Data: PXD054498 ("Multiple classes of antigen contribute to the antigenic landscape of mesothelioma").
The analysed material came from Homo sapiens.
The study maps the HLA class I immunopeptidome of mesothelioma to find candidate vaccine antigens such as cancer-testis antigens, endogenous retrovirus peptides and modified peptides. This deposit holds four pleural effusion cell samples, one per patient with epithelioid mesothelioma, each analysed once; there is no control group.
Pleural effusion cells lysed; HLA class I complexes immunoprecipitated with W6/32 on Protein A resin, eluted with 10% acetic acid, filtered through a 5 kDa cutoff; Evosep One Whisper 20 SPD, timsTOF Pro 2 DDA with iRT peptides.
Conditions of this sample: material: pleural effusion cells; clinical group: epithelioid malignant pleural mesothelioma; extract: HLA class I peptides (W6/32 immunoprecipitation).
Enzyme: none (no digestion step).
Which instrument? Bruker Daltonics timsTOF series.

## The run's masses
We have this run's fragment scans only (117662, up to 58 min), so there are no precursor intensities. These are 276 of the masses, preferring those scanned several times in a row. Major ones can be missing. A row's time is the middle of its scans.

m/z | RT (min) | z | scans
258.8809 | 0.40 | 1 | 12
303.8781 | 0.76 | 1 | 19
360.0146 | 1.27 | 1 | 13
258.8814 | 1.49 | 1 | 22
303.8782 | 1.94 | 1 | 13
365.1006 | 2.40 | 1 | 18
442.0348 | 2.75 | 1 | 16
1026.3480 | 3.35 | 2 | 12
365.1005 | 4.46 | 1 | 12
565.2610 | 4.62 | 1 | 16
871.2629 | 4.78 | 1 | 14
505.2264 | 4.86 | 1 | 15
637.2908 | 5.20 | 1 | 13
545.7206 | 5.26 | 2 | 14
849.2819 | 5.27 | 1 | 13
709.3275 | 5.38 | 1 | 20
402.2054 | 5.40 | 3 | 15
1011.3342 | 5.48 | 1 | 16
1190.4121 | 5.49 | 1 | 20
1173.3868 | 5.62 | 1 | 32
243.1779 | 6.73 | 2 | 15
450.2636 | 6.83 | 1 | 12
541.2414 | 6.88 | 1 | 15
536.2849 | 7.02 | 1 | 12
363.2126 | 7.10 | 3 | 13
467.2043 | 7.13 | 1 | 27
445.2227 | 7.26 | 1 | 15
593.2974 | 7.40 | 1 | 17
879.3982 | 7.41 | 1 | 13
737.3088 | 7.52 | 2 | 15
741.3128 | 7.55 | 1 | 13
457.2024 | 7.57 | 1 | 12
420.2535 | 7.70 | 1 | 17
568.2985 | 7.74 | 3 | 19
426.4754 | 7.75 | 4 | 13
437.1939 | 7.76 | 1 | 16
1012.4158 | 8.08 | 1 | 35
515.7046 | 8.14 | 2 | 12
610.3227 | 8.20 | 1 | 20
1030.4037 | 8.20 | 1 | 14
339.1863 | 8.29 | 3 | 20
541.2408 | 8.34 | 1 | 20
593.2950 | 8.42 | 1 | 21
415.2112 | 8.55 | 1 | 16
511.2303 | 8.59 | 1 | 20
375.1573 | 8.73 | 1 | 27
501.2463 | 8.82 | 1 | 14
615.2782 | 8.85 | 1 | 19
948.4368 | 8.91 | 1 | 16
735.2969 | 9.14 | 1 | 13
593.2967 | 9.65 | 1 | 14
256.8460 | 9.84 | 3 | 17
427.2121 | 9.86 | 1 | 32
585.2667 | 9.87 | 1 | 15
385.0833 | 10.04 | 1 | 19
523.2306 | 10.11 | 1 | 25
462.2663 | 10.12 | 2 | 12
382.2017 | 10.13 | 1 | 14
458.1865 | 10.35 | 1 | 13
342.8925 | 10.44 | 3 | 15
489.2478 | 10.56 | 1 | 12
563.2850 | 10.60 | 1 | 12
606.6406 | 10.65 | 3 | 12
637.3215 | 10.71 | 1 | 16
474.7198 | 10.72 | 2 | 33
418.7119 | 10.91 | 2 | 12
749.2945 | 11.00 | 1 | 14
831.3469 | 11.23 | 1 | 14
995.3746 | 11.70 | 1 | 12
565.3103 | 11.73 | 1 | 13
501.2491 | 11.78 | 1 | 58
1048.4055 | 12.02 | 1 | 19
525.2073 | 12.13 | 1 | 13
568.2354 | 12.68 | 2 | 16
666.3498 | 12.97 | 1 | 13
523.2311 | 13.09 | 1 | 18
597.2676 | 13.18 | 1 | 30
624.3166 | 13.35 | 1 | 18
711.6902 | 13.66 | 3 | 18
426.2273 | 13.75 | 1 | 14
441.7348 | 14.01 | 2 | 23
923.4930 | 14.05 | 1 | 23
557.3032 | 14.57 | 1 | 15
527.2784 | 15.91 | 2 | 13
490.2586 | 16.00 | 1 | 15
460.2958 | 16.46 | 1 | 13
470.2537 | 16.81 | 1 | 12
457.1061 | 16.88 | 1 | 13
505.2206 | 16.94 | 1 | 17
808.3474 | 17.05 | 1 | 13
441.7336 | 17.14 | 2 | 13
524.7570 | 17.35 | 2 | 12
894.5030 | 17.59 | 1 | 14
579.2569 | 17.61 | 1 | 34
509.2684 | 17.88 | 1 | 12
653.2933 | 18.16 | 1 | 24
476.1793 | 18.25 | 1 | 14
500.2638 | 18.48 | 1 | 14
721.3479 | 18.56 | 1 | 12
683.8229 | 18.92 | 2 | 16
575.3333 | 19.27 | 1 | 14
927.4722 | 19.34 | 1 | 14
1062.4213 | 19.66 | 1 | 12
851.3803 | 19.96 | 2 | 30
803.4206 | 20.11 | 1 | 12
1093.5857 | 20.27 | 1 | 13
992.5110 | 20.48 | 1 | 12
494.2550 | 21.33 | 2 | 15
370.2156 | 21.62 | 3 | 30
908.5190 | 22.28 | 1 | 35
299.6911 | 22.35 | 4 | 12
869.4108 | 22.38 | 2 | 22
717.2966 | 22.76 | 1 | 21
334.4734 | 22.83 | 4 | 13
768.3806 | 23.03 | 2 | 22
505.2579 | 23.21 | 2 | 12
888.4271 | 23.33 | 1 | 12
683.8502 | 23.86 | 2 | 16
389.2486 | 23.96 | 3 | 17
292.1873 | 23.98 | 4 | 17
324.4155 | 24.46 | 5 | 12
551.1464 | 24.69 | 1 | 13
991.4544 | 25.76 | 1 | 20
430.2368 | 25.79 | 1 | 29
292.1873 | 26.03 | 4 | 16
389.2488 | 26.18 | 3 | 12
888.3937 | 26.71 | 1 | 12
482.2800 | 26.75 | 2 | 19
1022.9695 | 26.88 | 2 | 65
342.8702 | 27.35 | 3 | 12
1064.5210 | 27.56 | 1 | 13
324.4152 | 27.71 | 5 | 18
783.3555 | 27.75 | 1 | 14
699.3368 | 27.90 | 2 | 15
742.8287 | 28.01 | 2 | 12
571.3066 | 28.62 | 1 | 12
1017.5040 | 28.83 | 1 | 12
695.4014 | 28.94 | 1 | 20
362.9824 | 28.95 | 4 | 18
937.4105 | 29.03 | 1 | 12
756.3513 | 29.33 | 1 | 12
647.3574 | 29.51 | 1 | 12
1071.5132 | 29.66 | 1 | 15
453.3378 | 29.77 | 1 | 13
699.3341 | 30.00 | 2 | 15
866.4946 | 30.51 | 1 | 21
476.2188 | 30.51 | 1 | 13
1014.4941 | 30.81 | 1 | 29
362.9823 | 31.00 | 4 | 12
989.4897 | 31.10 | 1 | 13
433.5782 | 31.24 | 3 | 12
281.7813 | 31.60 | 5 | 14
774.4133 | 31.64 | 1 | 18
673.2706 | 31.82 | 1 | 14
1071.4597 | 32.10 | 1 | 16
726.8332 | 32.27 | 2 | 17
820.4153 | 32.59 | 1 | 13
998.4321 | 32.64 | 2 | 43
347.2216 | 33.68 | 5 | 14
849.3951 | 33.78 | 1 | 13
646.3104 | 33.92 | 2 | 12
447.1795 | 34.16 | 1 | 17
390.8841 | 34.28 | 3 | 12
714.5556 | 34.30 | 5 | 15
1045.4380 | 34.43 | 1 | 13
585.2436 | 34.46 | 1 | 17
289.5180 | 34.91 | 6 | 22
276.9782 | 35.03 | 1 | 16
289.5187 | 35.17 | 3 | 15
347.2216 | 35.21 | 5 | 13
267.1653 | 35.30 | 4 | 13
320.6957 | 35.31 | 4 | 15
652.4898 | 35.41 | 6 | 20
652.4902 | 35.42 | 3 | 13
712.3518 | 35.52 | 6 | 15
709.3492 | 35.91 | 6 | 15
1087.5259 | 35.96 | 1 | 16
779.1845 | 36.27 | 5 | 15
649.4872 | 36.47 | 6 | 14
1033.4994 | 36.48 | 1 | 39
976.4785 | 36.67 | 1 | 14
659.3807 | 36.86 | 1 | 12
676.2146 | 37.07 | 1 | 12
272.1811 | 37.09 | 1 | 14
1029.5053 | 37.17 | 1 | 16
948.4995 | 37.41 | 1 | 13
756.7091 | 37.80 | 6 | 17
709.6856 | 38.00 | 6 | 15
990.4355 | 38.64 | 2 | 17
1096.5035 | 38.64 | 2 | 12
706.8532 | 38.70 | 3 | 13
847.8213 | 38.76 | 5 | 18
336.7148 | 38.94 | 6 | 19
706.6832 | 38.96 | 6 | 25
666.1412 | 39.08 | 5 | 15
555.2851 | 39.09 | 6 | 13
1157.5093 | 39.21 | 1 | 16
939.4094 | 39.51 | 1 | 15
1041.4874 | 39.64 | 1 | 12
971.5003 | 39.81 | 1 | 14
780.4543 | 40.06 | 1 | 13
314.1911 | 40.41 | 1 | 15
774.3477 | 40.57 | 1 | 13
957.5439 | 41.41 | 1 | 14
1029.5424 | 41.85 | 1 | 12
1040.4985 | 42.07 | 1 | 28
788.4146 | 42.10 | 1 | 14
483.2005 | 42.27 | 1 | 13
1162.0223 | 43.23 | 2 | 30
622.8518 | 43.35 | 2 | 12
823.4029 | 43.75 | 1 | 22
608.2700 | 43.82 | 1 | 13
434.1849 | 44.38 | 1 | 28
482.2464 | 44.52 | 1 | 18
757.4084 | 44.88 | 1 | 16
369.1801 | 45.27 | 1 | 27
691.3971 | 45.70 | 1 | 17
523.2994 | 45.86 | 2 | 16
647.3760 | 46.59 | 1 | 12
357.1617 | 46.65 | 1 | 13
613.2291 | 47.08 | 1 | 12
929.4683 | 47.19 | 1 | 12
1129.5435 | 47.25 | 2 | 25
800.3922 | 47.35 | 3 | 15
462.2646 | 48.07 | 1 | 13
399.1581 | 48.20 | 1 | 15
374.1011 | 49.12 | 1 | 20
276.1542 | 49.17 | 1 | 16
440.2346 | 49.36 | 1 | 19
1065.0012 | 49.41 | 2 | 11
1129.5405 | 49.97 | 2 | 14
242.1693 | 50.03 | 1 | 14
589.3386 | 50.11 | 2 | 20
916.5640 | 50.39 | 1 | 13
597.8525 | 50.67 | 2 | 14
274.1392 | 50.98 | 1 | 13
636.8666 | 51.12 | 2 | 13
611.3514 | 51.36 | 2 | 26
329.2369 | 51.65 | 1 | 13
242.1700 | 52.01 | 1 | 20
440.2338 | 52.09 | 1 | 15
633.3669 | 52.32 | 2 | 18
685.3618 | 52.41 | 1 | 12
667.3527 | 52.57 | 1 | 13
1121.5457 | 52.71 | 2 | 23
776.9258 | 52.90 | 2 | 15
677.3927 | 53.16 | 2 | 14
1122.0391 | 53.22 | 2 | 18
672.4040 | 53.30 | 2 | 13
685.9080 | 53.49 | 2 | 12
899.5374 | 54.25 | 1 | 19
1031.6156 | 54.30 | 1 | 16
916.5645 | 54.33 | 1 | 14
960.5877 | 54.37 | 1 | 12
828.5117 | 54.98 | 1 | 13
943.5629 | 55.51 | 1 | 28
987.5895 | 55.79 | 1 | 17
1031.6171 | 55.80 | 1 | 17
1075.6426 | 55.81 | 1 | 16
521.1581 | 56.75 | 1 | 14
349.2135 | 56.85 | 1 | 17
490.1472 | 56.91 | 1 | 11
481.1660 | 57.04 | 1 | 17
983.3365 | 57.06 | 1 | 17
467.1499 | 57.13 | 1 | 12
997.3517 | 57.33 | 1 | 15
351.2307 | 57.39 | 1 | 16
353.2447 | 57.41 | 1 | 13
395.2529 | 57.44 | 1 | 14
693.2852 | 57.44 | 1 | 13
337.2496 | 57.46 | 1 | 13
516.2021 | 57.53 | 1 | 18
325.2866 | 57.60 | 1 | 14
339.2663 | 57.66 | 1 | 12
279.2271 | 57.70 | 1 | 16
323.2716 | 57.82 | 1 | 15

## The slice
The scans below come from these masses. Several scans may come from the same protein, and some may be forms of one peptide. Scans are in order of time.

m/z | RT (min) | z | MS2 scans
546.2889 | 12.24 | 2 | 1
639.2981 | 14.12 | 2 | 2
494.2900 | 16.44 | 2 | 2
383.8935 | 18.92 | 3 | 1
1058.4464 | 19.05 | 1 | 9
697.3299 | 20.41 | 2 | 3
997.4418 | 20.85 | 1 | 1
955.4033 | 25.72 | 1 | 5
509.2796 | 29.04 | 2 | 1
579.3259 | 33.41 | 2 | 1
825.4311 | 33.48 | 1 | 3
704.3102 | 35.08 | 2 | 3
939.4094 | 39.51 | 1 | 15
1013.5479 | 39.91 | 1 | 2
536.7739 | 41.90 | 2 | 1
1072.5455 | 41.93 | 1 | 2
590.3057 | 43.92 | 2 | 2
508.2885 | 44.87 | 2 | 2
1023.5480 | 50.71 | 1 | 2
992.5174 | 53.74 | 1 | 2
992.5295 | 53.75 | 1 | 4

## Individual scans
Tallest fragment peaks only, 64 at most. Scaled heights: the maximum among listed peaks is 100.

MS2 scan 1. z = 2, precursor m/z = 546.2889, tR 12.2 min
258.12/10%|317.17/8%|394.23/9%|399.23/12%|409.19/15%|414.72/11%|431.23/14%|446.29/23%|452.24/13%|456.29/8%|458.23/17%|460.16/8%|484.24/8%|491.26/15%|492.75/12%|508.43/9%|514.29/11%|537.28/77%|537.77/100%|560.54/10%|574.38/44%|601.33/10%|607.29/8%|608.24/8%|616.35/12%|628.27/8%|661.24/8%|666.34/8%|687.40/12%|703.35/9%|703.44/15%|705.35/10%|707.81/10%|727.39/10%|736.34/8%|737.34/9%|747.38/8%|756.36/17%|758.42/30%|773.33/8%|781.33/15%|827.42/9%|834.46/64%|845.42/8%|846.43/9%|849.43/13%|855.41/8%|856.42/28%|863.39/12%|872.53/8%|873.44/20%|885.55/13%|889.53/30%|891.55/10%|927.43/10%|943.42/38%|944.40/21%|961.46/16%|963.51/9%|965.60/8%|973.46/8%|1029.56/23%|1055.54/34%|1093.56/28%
Candidate sequences:
- QEMEKKVSL (99%)
Assigned peaks: 537.77 is precursor-17^2+, 537.28 is precursor-18^2+, 834.46 is y7, 574.38 is y5, 943.42 is b8-17, 856.42 is b7-17, 446.29 is y4, 873.44 is b7, 756.36 is b6-18, 703.44 is y6, 963.51 is y8, 855.41 is b7-18, 628.27 is b5-18

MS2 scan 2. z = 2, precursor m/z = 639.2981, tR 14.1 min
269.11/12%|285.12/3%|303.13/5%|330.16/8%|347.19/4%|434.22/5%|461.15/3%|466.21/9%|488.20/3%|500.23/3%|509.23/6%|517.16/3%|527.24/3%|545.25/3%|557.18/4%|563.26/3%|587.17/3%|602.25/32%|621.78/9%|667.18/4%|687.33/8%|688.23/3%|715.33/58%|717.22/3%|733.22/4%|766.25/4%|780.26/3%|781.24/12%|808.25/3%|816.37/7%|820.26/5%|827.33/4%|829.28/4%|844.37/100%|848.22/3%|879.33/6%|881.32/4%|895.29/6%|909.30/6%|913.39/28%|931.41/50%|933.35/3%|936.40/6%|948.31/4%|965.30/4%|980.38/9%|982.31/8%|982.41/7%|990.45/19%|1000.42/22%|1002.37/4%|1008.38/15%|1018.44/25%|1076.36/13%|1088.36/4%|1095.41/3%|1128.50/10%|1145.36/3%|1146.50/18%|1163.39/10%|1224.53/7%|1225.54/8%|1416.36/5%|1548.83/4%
Candidate sequences:
- REDSNLESSQL (99%)
Assigned peaks: 844.37 is b7, 715.33 is b6, 931.41 is b8, 602.25 is b5, 913.39 is b8-18, 1018.44 is b9, 1000.42 is b9-18, 990.45 is a9, 1146.50 is b10, 466.21 is b8^2+, 330.16 is internal LES, 687.33 is a6, 816.37 is a7, 434.22 is y4, 303.13 is internal SSQ, 347.19 is y3, 285.12 is internal SSQ-18, 545.25 is y5-18, 563.26 is y5

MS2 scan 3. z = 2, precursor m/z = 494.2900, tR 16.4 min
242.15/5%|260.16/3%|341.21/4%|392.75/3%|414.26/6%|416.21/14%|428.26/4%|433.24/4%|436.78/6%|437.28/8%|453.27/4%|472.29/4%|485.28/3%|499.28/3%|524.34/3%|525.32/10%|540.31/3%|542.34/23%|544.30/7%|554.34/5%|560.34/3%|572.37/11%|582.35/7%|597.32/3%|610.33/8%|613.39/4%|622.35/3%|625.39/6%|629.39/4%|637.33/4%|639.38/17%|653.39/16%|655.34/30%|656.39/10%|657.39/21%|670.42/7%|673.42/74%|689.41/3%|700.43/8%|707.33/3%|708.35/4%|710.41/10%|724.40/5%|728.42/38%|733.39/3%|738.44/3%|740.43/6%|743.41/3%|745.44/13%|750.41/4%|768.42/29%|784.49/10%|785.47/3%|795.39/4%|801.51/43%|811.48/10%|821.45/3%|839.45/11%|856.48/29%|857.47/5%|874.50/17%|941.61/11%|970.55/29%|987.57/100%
Candidate sequences:
- DAKTKLAQL (99%)
Assigned peaks: 987.57 is precursor, 673.42 is y6, 801.51 is y7, 728.42 is b7, 856.48 is b8, 657.39 is b6, 639.38 is b6-18, 416.21 is b4, 839.45 is b8-17, 572.37 is y5, 784.49 is y7-17, 656.39 is y6-17, 710.41 is b7-18, 700.43 is a7, 544.30 is b5, 414.26 is internal TKLA, 436.78 is y8^2+, 857.47 is b8 iso1, 242.15 is y2-18, 629.39 is a6, 428.26 is y8-17^2+, 485.28 is precursor-18^2+, 260.16 is y2, 392.75 is y7-17^2+

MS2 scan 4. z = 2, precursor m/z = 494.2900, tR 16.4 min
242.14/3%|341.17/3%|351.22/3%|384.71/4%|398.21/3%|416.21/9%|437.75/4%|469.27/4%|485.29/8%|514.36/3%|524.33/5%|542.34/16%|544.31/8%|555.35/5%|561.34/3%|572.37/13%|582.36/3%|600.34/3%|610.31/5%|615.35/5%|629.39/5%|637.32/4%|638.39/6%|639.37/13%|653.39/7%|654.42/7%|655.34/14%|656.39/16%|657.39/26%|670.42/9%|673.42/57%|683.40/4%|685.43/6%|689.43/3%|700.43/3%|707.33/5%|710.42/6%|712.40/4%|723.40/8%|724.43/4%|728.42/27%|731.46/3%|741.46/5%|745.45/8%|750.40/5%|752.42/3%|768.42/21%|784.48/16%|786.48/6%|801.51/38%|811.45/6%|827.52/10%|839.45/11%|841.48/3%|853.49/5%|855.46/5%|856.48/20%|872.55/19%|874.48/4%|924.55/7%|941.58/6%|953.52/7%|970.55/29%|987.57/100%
The same precursor as scan 3 and at about the same time. Shared peaks include that scan's b4, b5, b6, b7, b8, y5, y6 and y7.
Candidate sequences:
- DAKTKLAQL (99%)
Assigned peaks: 987.57 is precursor, 673.42 is y6, 801.51 is y7, 728.42 is b7, 657.39 is b6, 856.48 is b8, 872.55 is y8, 784.48 is y7-17, 656.39 is y6-17, 639.37 is b6-18, 572.37 is y5, 839.45 is b8-17, 416.21 is b4, 544.31 is b5, 485.29 is precursor-18^2+, 710.42 is b7-18, 629.39 is a6, 555.35 is y5-17, 700.43 is a7

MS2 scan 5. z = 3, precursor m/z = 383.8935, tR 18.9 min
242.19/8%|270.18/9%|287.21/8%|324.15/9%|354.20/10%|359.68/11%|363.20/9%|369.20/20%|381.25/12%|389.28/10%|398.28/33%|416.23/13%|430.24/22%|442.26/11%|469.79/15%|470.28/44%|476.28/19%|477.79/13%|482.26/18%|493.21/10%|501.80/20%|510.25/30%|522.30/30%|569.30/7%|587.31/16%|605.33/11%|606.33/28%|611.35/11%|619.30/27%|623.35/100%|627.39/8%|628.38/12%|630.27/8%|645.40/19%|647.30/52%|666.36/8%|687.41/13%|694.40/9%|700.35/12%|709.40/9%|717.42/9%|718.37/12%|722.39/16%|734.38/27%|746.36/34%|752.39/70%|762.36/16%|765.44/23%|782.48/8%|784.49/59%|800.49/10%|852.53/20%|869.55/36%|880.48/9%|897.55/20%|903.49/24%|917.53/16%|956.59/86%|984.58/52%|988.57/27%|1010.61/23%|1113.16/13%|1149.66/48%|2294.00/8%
Candidate sequences:
- RLKETRISF (99%)
Assigned peaks: 623.35 is y5, 956.59 is a8, 752.39 is y6, 784.49 is b6, 984.58 is b8, 1149.66 is precursor, 869.55 is a7, 398.28 is b3, 522.30 is y4, 606.33 is y5-17, 734.38 is y6-18, 897.55 is b7, 381.25 is b3-17, 628.38 is b5, 611.35 is b5-17, 605.33 is y5-18, 880.48 is y7, 270.18 is b2, 242.19 is a2

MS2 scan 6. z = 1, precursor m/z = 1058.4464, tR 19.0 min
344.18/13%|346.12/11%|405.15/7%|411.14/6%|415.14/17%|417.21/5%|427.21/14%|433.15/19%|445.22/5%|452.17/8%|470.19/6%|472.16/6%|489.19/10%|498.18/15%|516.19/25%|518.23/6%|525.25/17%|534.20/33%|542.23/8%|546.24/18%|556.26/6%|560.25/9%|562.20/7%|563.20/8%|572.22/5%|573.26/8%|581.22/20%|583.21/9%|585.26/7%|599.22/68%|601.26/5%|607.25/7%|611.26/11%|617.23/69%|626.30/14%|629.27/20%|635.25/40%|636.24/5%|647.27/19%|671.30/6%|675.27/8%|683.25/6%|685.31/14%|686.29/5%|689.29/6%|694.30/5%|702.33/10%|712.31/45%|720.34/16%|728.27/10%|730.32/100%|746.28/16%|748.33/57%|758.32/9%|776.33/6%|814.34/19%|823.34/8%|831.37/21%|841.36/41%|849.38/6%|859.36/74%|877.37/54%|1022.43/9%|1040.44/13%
Candidate sequences:
- TSDETTLEY (99%)
Assigned peaks: 730.32 is b7-18, 859.36 is b8-18, 617.23 is b6-18, 748.33 is b7, 877.37 is b8, 635.25 is b6, 534.20 is b5, 516.19 is b5-18, 433.15 is b4, 525.25 is y4, 415.14 is b4-18, 720.34 is a7, 626.30 is y5, 344.18 is internal TLE, 1040.44 is precursor-18, 346.12 is internal DET, 607.25 is a6, 849.38 is a8, 636.24 is b6 iso1, 445.22 is internal ETTL

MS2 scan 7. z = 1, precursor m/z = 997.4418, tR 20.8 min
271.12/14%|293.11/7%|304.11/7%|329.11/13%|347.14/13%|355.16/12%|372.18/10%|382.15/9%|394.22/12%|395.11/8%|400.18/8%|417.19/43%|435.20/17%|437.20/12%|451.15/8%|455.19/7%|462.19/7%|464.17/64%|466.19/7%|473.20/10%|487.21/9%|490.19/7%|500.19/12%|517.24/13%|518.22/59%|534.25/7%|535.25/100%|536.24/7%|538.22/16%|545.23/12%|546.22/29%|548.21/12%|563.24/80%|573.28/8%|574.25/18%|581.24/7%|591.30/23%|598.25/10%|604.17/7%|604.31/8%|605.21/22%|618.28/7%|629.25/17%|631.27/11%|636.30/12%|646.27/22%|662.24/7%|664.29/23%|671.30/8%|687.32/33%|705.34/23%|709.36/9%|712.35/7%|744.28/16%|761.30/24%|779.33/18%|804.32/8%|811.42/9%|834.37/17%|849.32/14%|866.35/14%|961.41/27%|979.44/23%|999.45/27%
Candidate sequences:
- YENGVTDSL (99%)
Assigned peaks: 535.25 is a5, 563.24 is b5, 464.17 is b4, 417.19 is y4-18, 687.32 is y7-18, 546.22 is b5-17, 761.30 is b7-18, 591.30 is y6, 664.29 is b6, 705.34 is y7, 979.44 is precursor-18, 646.27 is b6-18, 779.33 is b7, 834.37 is y8, 435.20 is y4, 866.35 is b8, 849.32 is b8-17, 545.23 is b5-18, 636.30 is a6, 372.18 is internal NGVT, 400.18 is internal ENGV, 573.28 is y6-18, 536.24 is a5 iso1, 304.11 is internal TDS, 293.11 is b2

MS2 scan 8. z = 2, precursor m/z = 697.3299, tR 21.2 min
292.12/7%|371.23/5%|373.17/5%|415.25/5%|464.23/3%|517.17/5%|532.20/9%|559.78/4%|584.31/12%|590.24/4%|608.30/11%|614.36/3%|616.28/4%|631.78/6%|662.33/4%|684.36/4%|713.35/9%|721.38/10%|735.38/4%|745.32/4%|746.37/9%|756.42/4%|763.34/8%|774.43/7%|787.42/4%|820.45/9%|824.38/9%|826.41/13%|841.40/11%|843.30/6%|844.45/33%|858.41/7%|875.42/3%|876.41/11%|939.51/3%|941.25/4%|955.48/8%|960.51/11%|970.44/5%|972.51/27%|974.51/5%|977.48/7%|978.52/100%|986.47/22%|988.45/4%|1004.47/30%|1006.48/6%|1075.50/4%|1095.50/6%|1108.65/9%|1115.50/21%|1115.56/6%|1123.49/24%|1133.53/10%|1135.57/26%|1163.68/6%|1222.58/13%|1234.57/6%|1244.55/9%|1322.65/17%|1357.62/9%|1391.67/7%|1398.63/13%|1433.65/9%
Candidate sequences:
- EEYQGRLQEEL (99%)
Assigned peaks: 844.45 is y7, 1004.47 is b8, 972.51 is y8, 1135.57 is y9, 986.47 is b8-18, 1115.50 is b9-18, 876.41 is b7, 1133.53 is b9, 1244.55 is b10-18, 532.20 is b4-18, 955.48 is y8-17, 763.34 is b6, 858.41 is b7-18, 631.78 is b10^2+, 373.17 is b6-18^2+, 559.78 is y9-17^2+, 787.42 is y6, 745.32 is b6-18

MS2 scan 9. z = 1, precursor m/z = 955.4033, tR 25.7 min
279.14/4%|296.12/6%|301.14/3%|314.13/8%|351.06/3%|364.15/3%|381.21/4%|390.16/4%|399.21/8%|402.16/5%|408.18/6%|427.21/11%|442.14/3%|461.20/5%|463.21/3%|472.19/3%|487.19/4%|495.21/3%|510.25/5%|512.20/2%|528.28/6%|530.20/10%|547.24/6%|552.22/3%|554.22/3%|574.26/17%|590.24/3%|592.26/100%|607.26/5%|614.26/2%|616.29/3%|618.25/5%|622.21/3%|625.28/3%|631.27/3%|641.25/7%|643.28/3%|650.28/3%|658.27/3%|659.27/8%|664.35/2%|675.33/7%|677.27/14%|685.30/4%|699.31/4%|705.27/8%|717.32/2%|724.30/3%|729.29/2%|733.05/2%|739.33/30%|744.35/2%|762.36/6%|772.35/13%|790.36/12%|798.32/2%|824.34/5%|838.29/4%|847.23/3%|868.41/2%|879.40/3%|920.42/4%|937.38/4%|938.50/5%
Candidate sequences:
- SEFPSELM(ox) (99%)
Assigned peaks: 592.26 is y5, 739.33 is y6, 574.26 is y5-18, 677.27 is b6, 772.35 is b7-18, 790.36 is b7, 427.21 is internal PSEL, 314.13 is internal PSE, 659.27 is b6-18, 675.33 is y6-64, 296.12 is internal PSE-18, 408.18 is y3, 762.36 is a7, 461.20 is b4, 279.14 is y2, 937.38 is precursor-18, 390.16 is y3-18, 495.21 is y4, 364.15 is b3, 868.41 is y7

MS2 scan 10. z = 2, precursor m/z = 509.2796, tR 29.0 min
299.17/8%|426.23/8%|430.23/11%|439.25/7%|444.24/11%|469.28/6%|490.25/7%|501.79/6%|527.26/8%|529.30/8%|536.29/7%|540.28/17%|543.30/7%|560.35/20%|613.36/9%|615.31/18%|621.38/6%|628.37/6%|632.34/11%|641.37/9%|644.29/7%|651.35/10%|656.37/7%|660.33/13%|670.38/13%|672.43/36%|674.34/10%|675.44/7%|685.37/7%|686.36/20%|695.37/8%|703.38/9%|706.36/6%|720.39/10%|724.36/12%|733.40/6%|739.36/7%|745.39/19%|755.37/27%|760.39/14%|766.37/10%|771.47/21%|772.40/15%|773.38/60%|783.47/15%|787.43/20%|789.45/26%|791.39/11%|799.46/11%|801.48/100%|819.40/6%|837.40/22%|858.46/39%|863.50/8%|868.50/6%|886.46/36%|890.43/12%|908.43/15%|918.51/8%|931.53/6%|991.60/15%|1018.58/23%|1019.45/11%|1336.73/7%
Candidate sequences:
- SEELRASLL (99%)
Assigned peaks: 801.48 is y7, 773.38 is b7, 858.46 is a8, 672.43 is y6, 886.46 is b8, 755.37 is b7-18, 686.36 is b6, 745.39 is a7, 615.31 is b5, 783.47 is y7-18

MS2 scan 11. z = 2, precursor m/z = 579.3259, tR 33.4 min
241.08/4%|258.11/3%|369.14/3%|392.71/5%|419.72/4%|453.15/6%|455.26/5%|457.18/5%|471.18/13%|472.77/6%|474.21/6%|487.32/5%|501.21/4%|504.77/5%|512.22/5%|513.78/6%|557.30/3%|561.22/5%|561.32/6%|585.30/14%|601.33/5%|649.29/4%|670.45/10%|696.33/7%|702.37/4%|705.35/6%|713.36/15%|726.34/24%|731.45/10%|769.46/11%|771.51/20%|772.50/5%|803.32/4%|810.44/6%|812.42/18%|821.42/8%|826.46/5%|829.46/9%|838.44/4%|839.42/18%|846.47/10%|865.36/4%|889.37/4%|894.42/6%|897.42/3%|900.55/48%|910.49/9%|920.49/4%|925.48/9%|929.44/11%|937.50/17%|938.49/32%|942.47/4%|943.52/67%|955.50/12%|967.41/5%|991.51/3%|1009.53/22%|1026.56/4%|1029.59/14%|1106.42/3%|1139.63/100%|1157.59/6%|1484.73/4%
Candidate sequences:
- QEETVRIVAL (98%)
Assigned peaks: 900.55 is y8, 938.49 is b8-17, 726.34 is b6-17, 1009.53 is b9-17, 771.51 is y7, 839.42 is b7-17, 937.50 is b8-18, 1029.59 is y9, 471.18 is b4-17, 955.50 is b8, 670.45 is y6, 513.78 is b9^2+, 504.77 is b9-18^2+, 772.50 is y7 iso1, 419.72 is b7-18^2+, 241.08 is b2-17, 1026.56 is b9, 838.44 is b7-18, 258.11 is b2, 369.14 is b3-18
Likely interfering peptide: SEPDMIKQVL [z=2] - 487.32 is y4, 731.45 is y6, 846.47 is y7, 929.44 is b8, 943.52 is y8

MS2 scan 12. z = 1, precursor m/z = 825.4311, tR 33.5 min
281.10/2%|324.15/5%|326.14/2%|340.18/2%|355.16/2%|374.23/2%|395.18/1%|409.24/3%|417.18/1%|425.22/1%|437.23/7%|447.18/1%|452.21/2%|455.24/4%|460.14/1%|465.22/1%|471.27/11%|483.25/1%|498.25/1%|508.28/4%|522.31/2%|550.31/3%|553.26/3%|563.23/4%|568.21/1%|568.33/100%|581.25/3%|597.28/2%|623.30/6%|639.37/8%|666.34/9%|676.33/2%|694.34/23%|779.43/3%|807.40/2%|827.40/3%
Candidate sequences:
- GEAPPELL (99%)
Assigned peaks: 568.33 is y5, 694.34 is b7, 471.27 is y4, 666.34 is a7, 639.37 is y6, 437.23 is internal PPEL, 324.15 is internal PPE, 563.23 is b6-18, 553.26 is a6, 550.31 is y5-18, 581.25 is b6, 452.21 is b5, 340.18 is internal PEL, 355.16 is b4, 676.33 is b7-18, 374.23 is y3, 807.40 is precursor-18, 395.18 is internal EAPP

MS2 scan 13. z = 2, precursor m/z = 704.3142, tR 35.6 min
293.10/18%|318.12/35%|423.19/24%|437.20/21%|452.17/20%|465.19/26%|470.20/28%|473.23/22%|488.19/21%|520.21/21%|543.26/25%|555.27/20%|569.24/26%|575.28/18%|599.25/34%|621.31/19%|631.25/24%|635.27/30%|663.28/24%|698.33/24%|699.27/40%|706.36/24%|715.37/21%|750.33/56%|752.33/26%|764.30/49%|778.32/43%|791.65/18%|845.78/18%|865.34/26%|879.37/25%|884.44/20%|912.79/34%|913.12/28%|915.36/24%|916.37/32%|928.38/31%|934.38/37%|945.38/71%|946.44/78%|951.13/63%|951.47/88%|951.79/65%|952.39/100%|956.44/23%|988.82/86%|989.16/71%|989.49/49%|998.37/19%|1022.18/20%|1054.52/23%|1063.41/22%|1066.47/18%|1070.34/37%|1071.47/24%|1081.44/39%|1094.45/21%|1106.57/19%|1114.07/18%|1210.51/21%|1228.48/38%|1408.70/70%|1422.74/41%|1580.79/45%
Candidate sequences: no peptide assigned

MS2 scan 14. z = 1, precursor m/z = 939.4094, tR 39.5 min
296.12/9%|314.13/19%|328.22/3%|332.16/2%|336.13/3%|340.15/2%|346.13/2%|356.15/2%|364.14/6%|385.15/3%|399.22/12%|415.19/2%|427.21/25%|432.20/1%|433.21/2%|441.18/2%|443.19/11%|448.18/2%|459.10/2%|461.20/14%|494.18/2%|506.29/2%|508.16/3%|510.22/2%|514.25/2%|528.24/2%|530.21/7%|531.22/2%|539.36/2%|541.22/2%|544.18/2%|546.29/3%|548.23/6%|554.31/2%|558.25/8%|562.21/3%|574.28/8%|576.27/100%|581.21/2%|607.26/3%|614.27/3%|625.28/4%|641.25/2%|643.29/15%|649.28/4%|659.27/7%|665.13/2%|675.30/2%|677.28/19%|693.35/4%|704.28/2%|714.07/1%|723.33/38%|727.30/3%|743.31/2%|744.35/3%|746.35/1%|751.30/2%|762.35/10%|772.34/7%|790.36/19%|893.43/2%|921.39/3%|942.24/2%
Compared with scan 9, the neutral mass is about 15.99 Da lighter. Recurring here: that scan's b3, b4, b6 and b7. Moved by the same mass: that scan's y5 to 576.27, y6 to 723.33.
Candidate sequences:
- SEFPSELM (99%)
Assigned peaks: 576.27 is y5, 723.33 is y6, 427.21 is internal PSEL, 790.36 is b7, 677.28 is b6, 314.13 is internal PSE, 461.20 is b4, 443.19 is b4-18, 762.35 is a7, 296.12 is internal PSE-18, 558.25 is y5-18, 659.27 is b6-18, 772.34 is b7-18, 548.23 is b5, 364.14 is b3, 649.28 is a6, 921.39 is precursor-18, 332.16 is internal FPS

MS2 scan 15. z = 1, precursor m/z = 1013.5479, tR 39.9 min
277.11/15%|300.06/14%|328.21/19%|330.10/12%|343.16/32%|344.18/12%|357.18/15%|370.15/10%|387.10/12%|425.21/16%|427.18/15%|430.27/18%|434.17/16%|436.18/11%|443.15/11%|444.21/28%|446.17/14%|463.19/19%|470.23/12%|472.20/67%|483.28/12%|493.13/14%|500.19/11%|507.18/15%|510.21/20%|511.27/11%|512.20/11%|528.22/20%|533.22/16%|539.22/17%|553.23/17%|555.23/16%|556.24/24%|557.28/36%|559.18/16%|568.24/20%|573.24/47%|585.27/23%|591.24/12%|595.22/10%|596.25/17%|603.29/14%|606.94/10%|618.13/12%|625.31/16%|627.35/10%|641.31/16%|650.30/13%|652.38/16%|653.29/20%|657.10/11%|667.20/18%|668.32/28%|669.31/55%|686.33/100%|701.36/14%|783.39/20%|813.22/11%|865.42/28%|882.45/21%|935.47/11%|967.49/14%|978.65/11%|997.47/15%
Candidate sequences:
- LENDITPVL (98%)
Assigned peaks: 686.33 is b6, 472.20 is b4, 669.31 is b6-17, 557.28 is a5, 343.16 is internal NDI, 668.32 is b6-18, 444.21 is a4, 865.42 is b8-17, 585.27 is b5, 882.45 is b8, 568.24 is b5-17, 783.39 is b7, 328.21 is y3, 357.18 is b3

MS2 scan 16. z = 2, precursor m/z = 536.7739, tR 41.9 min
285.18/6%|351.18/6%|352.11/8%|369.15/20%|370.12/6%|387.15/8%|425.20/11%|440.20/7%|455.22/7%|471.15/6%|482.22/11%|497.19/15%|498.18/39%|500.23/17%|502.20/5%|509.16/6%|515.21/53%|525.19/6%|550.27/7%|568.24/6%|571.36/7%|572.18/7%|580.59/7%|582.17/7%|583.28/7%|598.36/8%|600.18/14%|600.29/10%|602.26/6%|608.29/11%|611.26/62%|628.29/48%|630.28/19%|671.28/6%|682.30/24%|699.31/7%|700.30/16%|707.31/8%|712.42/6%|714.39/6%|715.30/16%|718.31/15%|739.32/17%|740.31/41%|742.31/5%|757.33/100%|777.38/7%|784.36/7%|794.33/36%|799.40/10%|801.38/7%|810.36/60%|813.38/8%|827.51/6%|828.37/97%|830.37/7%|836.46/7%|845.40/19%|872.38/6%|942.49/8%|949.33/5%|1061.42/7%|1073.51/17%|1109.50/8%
Candidate sequences:
- QEEQLEAIL (99%)
Assigned peaks: 757.33 is b6, 828.37 is b7, 611.26 is b5-17, 810.36 is b7-18, 515.21 is b4, 628.29 is b5, 740.31 is b6-17, 498.18 is b4-17, 369.15 is b3-18, 500.23 is internal EEQL, 739.32 is b6-18, 497.19 is b4-18, 600.29 is a5, 387.15 is b3, 370.12 is b3-17

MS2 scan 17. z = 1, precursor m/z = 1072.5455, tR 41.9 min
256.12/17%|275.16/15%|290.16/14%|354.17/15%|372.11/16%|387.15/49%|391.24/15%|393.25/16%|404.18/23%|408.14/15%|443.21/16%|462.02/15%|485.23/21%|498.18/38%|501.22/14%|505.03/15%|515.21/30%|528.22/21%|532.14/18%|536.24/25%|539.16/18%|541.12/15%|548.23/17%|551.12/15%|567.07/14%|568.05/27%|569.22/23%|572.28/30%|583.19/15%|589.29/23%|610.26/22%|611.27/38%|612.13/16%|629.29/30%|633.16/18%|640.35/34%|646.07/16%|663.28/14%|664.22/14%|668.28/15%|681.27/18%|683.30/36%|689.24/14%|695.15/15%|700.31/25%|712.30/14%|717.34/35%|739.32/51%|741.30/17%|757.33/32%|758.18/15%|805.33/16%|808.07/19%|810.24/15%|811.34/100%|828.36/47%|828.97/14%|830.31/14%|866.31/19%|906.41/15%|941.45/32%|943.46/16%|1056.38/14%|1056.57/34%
The same neutral mass as scan 16, in a different charge state and at about the same time. Recurring here: that scan's b3, b4, b6 and b7.
Candidate sequences:
- QEEQLEAIL (99%)
Assigned peaks: 811.34 is b7-17, 739.32 is b6-18, 387.15 is b3, 828.36 is b7, 498.18 is b4-17, 611.27 is b5-17, 757.33 is b6, 941.45 is b8, 515.21 is b4

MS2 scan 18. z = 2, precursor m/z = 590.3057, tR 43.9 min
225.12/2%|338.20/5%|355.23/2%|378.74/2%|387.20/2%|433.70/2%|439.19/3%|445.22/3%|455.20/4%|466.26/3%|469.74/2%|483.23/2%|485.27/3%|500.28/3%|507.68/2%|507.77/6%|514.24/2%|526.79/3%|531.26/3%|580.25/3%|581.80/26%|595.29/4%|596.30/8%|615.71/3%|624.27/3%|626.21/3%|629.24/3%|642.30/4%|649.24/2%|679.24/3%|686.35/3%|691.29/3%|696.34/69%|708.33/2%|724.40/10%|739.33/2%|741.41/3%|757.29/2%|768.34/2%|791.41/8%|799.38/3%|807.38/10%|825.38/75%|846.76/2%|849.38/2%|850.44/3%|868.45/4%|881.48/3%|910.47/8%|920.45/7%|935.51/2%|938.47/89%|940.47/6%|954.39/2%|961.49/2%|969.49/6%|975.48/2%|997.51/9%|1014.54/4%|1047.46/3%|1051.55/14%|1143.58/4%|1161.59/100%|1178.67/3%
Candidate sequences:
- QLLETRWSF (99%)
Assigned peaks: 938.47 is y7, 825.38 is y6, 696.34 is y5, 581.80 is precursor-17^2+, 1051.55 is y8, 807.38 is y6-18, 724.40 is b6-17, 997.51 is b8-17, 910.47 is b7-17, 920.45 is y7-18, 507.77 is b8^2+, 338.20 is b3-17, 595.29 is y4, 1014.54 is b8, 466.26 is b4-18, 500.28 is internal LETR, 531.26 is internal TRWS, 439.19 is y3, 469.74 is y7^2+, 387.20 is internal ETR, 355.23 is b3

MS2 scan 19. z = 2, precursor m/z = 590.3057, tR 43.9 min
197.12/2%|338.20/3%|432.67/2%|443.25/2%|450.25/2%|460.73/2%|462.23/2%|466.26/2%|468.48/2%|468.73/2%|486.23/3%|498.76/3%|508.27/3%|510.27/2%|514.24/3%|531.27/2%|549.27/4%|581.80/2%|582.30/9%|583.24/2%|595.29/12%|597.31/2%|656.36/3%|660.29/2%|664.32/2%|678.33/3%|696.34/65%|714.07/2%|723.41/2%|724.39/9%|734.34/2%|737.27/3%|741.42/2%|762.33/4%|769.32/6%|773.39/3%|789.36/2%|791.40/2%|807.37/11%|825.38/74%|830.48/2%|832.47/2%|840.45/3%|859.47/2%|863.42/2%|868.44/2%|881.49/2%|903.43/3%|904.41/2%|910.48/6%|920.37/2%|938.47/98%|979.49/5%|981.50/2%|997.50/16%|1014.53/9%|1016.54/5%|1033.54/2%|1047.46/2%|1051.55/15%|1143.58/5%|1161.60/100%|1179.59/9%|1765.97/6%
The same precursor as scan 18 and at about the same time. Recurring here: scan 18's b8, y4, y5, y6, y7 and y8.
Candidate sequences:
- QLLETRWSF (99%)
Assigned peaks: 938.47 is y7, 825.38 is y6, 696.34 is y5, 997.50 is b8-17, 1051.55 is y8, 595.29 is y4, 807.37 is y6-18, 1014.53 is b8, 1179.59 is precursor, 724.39 is b6-17, 910.48 is b7-17, 678.33 is y5-18, 338.20 is b3-17, 498.76 is b8-18^2+, 531.27 is internal TRWS, 466.26 is b4-18, 741.42 is b6, 723.41 is b6-18, 1033.54 is y8-18, 460.73 is y7-18^2+

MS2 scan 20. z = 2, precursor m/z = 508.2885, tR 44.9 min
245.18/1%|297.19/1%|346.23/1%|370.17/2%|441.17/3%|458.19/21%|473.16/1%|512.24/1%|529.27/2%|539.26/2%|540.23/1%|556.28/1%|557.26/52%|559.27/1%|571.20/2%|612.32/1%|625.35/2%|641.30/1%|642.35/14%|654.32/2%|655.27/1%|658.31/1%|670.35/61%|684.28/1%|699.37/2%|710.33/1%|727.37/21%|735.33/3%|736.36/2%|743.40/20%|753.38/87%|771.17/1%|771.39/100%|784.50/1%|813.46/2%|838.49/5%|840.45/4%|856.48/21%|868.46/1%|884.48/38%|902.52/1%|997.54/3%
Candidate sequences:
- REGDVITII (75%)
- REGDVLTLL (20%)
Assigned peaks (first sequence): 771.39 is b7, 753.38 is b7-18, 670.35 is b6, 557.26 is b5, 884.48 is b8, 458.19 is b4, 856.48 is a8, 743.40 is a7, 642.35 is a6, 441.17 is b4-17, 539.26 is b5-18, 529.27 is a5, 346.23 is y3, 245.18 is y2

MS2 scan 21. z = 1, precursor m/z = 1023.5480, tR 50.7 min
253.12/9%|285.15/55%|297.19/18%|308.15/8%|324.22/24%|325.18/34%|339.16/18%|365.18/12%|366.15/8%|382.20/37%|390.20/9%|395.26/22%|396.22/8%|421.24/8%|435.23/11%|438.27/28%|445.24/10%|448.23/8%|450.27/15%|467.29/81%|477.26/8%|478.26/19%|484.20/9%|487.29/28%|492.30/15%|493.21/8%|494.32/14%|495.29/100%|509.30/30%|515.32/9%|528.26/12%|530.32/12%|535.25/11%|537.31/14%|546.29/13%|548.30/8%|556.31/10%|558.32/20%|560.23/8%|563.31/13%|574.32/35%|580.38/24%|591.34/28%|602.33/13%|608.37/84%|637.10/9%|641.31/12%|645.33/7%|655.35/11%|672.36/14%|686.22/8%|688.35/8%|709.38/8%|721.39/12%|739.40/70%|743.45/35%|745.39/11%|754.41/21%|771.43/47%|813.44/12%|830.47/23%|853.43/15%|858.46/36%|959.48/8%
Candidate sequences:
- AVNPIIYSF (99%)
Assigned peaks: 495.29 is b5, 608.37 is b6, 467.29 is a5, 739.40 is y6, 285.15 is b3, 771.43 is b7, 382.20 is b4, 858.46 is b8, 574.32 is internal PIIYS, 325.18 is internal NPI, 438.27 is internal NPII, 487.29 is internal PIIY, 591.34 is b6-17, 324.22 is internal PII, 580.38 is a6, 830.47 is a8, 754.41 is b7-17, 478.26 is b5-17, 853.43 is y7, 721.39 is y6-18, 365.18 is b4-17, 253.12 is y2, 477.26 is internal IIYS

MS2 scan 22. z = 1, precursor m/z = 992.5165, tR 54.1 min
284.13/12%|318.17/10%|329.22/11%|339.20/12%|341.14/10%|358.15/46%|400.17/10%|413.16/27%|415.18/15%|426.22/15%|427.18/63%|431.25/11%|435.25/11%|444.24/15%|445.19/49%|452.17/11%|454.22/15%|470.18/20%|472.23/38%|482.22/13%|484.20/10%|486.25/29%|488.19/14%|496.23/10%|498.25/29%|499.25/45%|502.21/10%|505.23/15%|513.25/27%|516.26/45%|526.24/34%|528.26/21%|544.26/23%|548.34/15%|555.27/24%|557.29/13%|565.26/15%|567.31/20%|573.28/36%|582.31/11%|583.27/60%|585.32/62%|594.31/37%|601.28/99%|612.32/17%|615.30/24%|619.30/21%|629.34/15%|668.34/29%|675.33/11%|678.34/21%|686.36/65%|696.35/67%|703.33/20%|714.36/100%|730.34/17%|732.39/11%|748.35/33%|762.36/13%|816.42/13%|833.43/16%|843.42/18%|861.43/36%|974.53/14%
Candidate sequences:
- LEDSVGLFL (99%)
Assigned peaks: 714.36 is b7, 601.28 is b6, 696.35 is b7-18, 686.36 is a7, 427.18 is b4-18, 583.27 is b6-18, 445.19 is b4, 358.15 is b3, 516.26 is a5, 861.43 is b8, 573.28 is a6, 526.24 is b5-18, 544.26 is b5, 843.42 is b8-18, 833.43 is a8, 548.34 is y5, 732.39 is y7-18, 318.17 is internal GLF

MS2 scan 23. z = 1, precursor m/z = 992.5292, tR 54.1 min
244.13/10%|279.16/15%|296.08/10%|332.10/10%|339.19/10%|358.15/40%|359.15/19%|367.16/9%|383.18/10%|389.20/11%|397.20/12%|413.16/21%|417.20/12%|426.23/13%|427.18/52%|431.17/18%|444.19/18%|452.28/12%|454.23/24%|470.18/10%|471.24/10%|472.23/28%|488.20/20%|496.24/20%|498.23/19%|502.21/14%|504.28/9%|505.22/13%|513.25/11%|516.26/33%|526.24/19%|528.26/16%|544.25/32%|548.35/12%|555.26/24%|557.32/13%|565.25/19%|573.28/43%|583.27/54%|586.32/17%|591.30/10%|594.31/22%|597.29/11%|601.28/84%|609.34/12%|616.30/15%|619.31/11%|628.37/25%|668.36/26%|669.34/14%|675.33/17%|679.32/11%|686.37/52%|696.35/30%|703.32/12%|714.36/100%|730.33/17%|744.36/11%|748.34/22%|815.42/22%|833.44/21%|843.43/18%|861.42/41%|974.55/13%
Same precursor as scan 22 and at about the same time. Recurring here: that scan's b3, b5, b6, b7, b8 and y5.
Candidate sequences:
- LEDSVGLFL (99%)
Assigned peaks: 714.36 is b7, 601.28 is b6, 583.27 is b6-18, 686.37 is a7, 427.18 is b4-18, 573.28 is a6, 861.42 is b8, 358.15 is b3, 516.26 is a5, 544.25 is b5, 696.35 is b7-18, 833.44 is a8, 526.24 is b5-18, 359.15 is internal DSVG, 431.17 is internal EDSV, 843.43 is b8-18, 279.16 is y2, 974.55 is precursor-18, 548.35 is y5, 332.10 is internal EDS, 244.13 is internal SVG

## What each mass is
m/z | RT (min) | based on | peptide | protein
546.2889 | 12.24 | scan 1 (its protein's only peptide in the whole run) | QEMEKKVSL | BBS4 (rests on one peptide)
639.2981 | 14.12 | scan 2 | REDSNLESSQL | AHCTF1
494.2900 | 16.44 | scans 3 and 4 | DAKTKLAQL | KRT80 (or a close relative), a contaminant
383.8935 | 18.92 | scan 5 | RLKETRISF | AHCTF1
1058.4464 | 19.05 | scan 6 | TSDETTLEY | AHCTF1
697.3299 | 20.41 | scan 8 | EEYQGRLQEEL | KRT80 (or a close relative), a contaminant
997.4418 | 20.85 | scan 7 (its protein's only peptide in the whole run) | YENGVTDSL | CYP20A1 (rests on one peptide)
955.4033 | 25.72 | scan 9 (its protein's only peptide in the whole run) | SEFPSELM(ox) | ID2 (rests on one peptide)
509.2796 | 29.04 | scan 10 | SEELRASLL | DNMBP
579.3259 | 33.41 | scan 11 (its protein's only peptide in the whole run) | QEETVRIVAL | TRIP6 (or a close relative) (rests on one peptide)
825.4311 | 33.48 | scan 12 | GEAPPELL | TAPBP
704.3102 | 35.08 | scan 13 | unknown | -
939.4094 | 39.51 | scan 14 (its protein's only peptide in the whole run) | SEFPSELM | ID2 (rests on one peptide)
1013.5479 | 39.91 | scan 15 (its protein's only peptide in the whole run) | LENDITPVL | SMURF1 (rests on one peptide)
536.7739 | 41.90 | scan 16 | QEEQLEAIL | AHCTF1
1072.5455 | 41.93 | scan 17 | QEEQLEAIL | AHCTF1
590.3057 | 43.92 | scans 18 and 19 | QLLETRWSF | KRT80 (or a close relative), a contaminant
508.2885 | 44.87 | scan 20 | REGDVITII (I or L uncertain) | DNMBP (or a close relative)
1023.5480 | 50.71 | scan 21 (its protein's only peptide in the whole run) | AVNPIIYSF | S1PR4 (rests on one peptide)
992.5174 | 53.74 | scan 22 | LEDSVGLFL | TAPBP
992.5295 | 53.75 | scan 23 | LEDSVGLFL | TAPBP

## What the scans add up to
- Scans 2, 5, 6, 16 and 17: 4 peptides of Protein ELYS (AHCTF1, Q8WYP5). These scans cover residues 541-549, 1225-1233, 1313-1321 and 1949-1959 of its 2266 residues.
- Scans 3, 4, 8, 18 and 19: 3 peptides of Keratin, type II cytoskeletal 80 (KRT80, Q6KB66), a common contaminant. These scans cover residues 109-117, 133-143 and 340-348 of its 452 residues.
- Scans 10 and 20: 2 peptides of Dynamin-binding protein (DNMBP, Q6XZF7). These scans cover residues 167-175 and 1273-1281 of its 1577 residues. 1 of the peptides could also come from a close relative.
- Scans 12, 22 and 23: 2 peptides of Tapasin (TAPBP, O15533). These scans cover residues 307-314 and 410-418 of its 448 residues.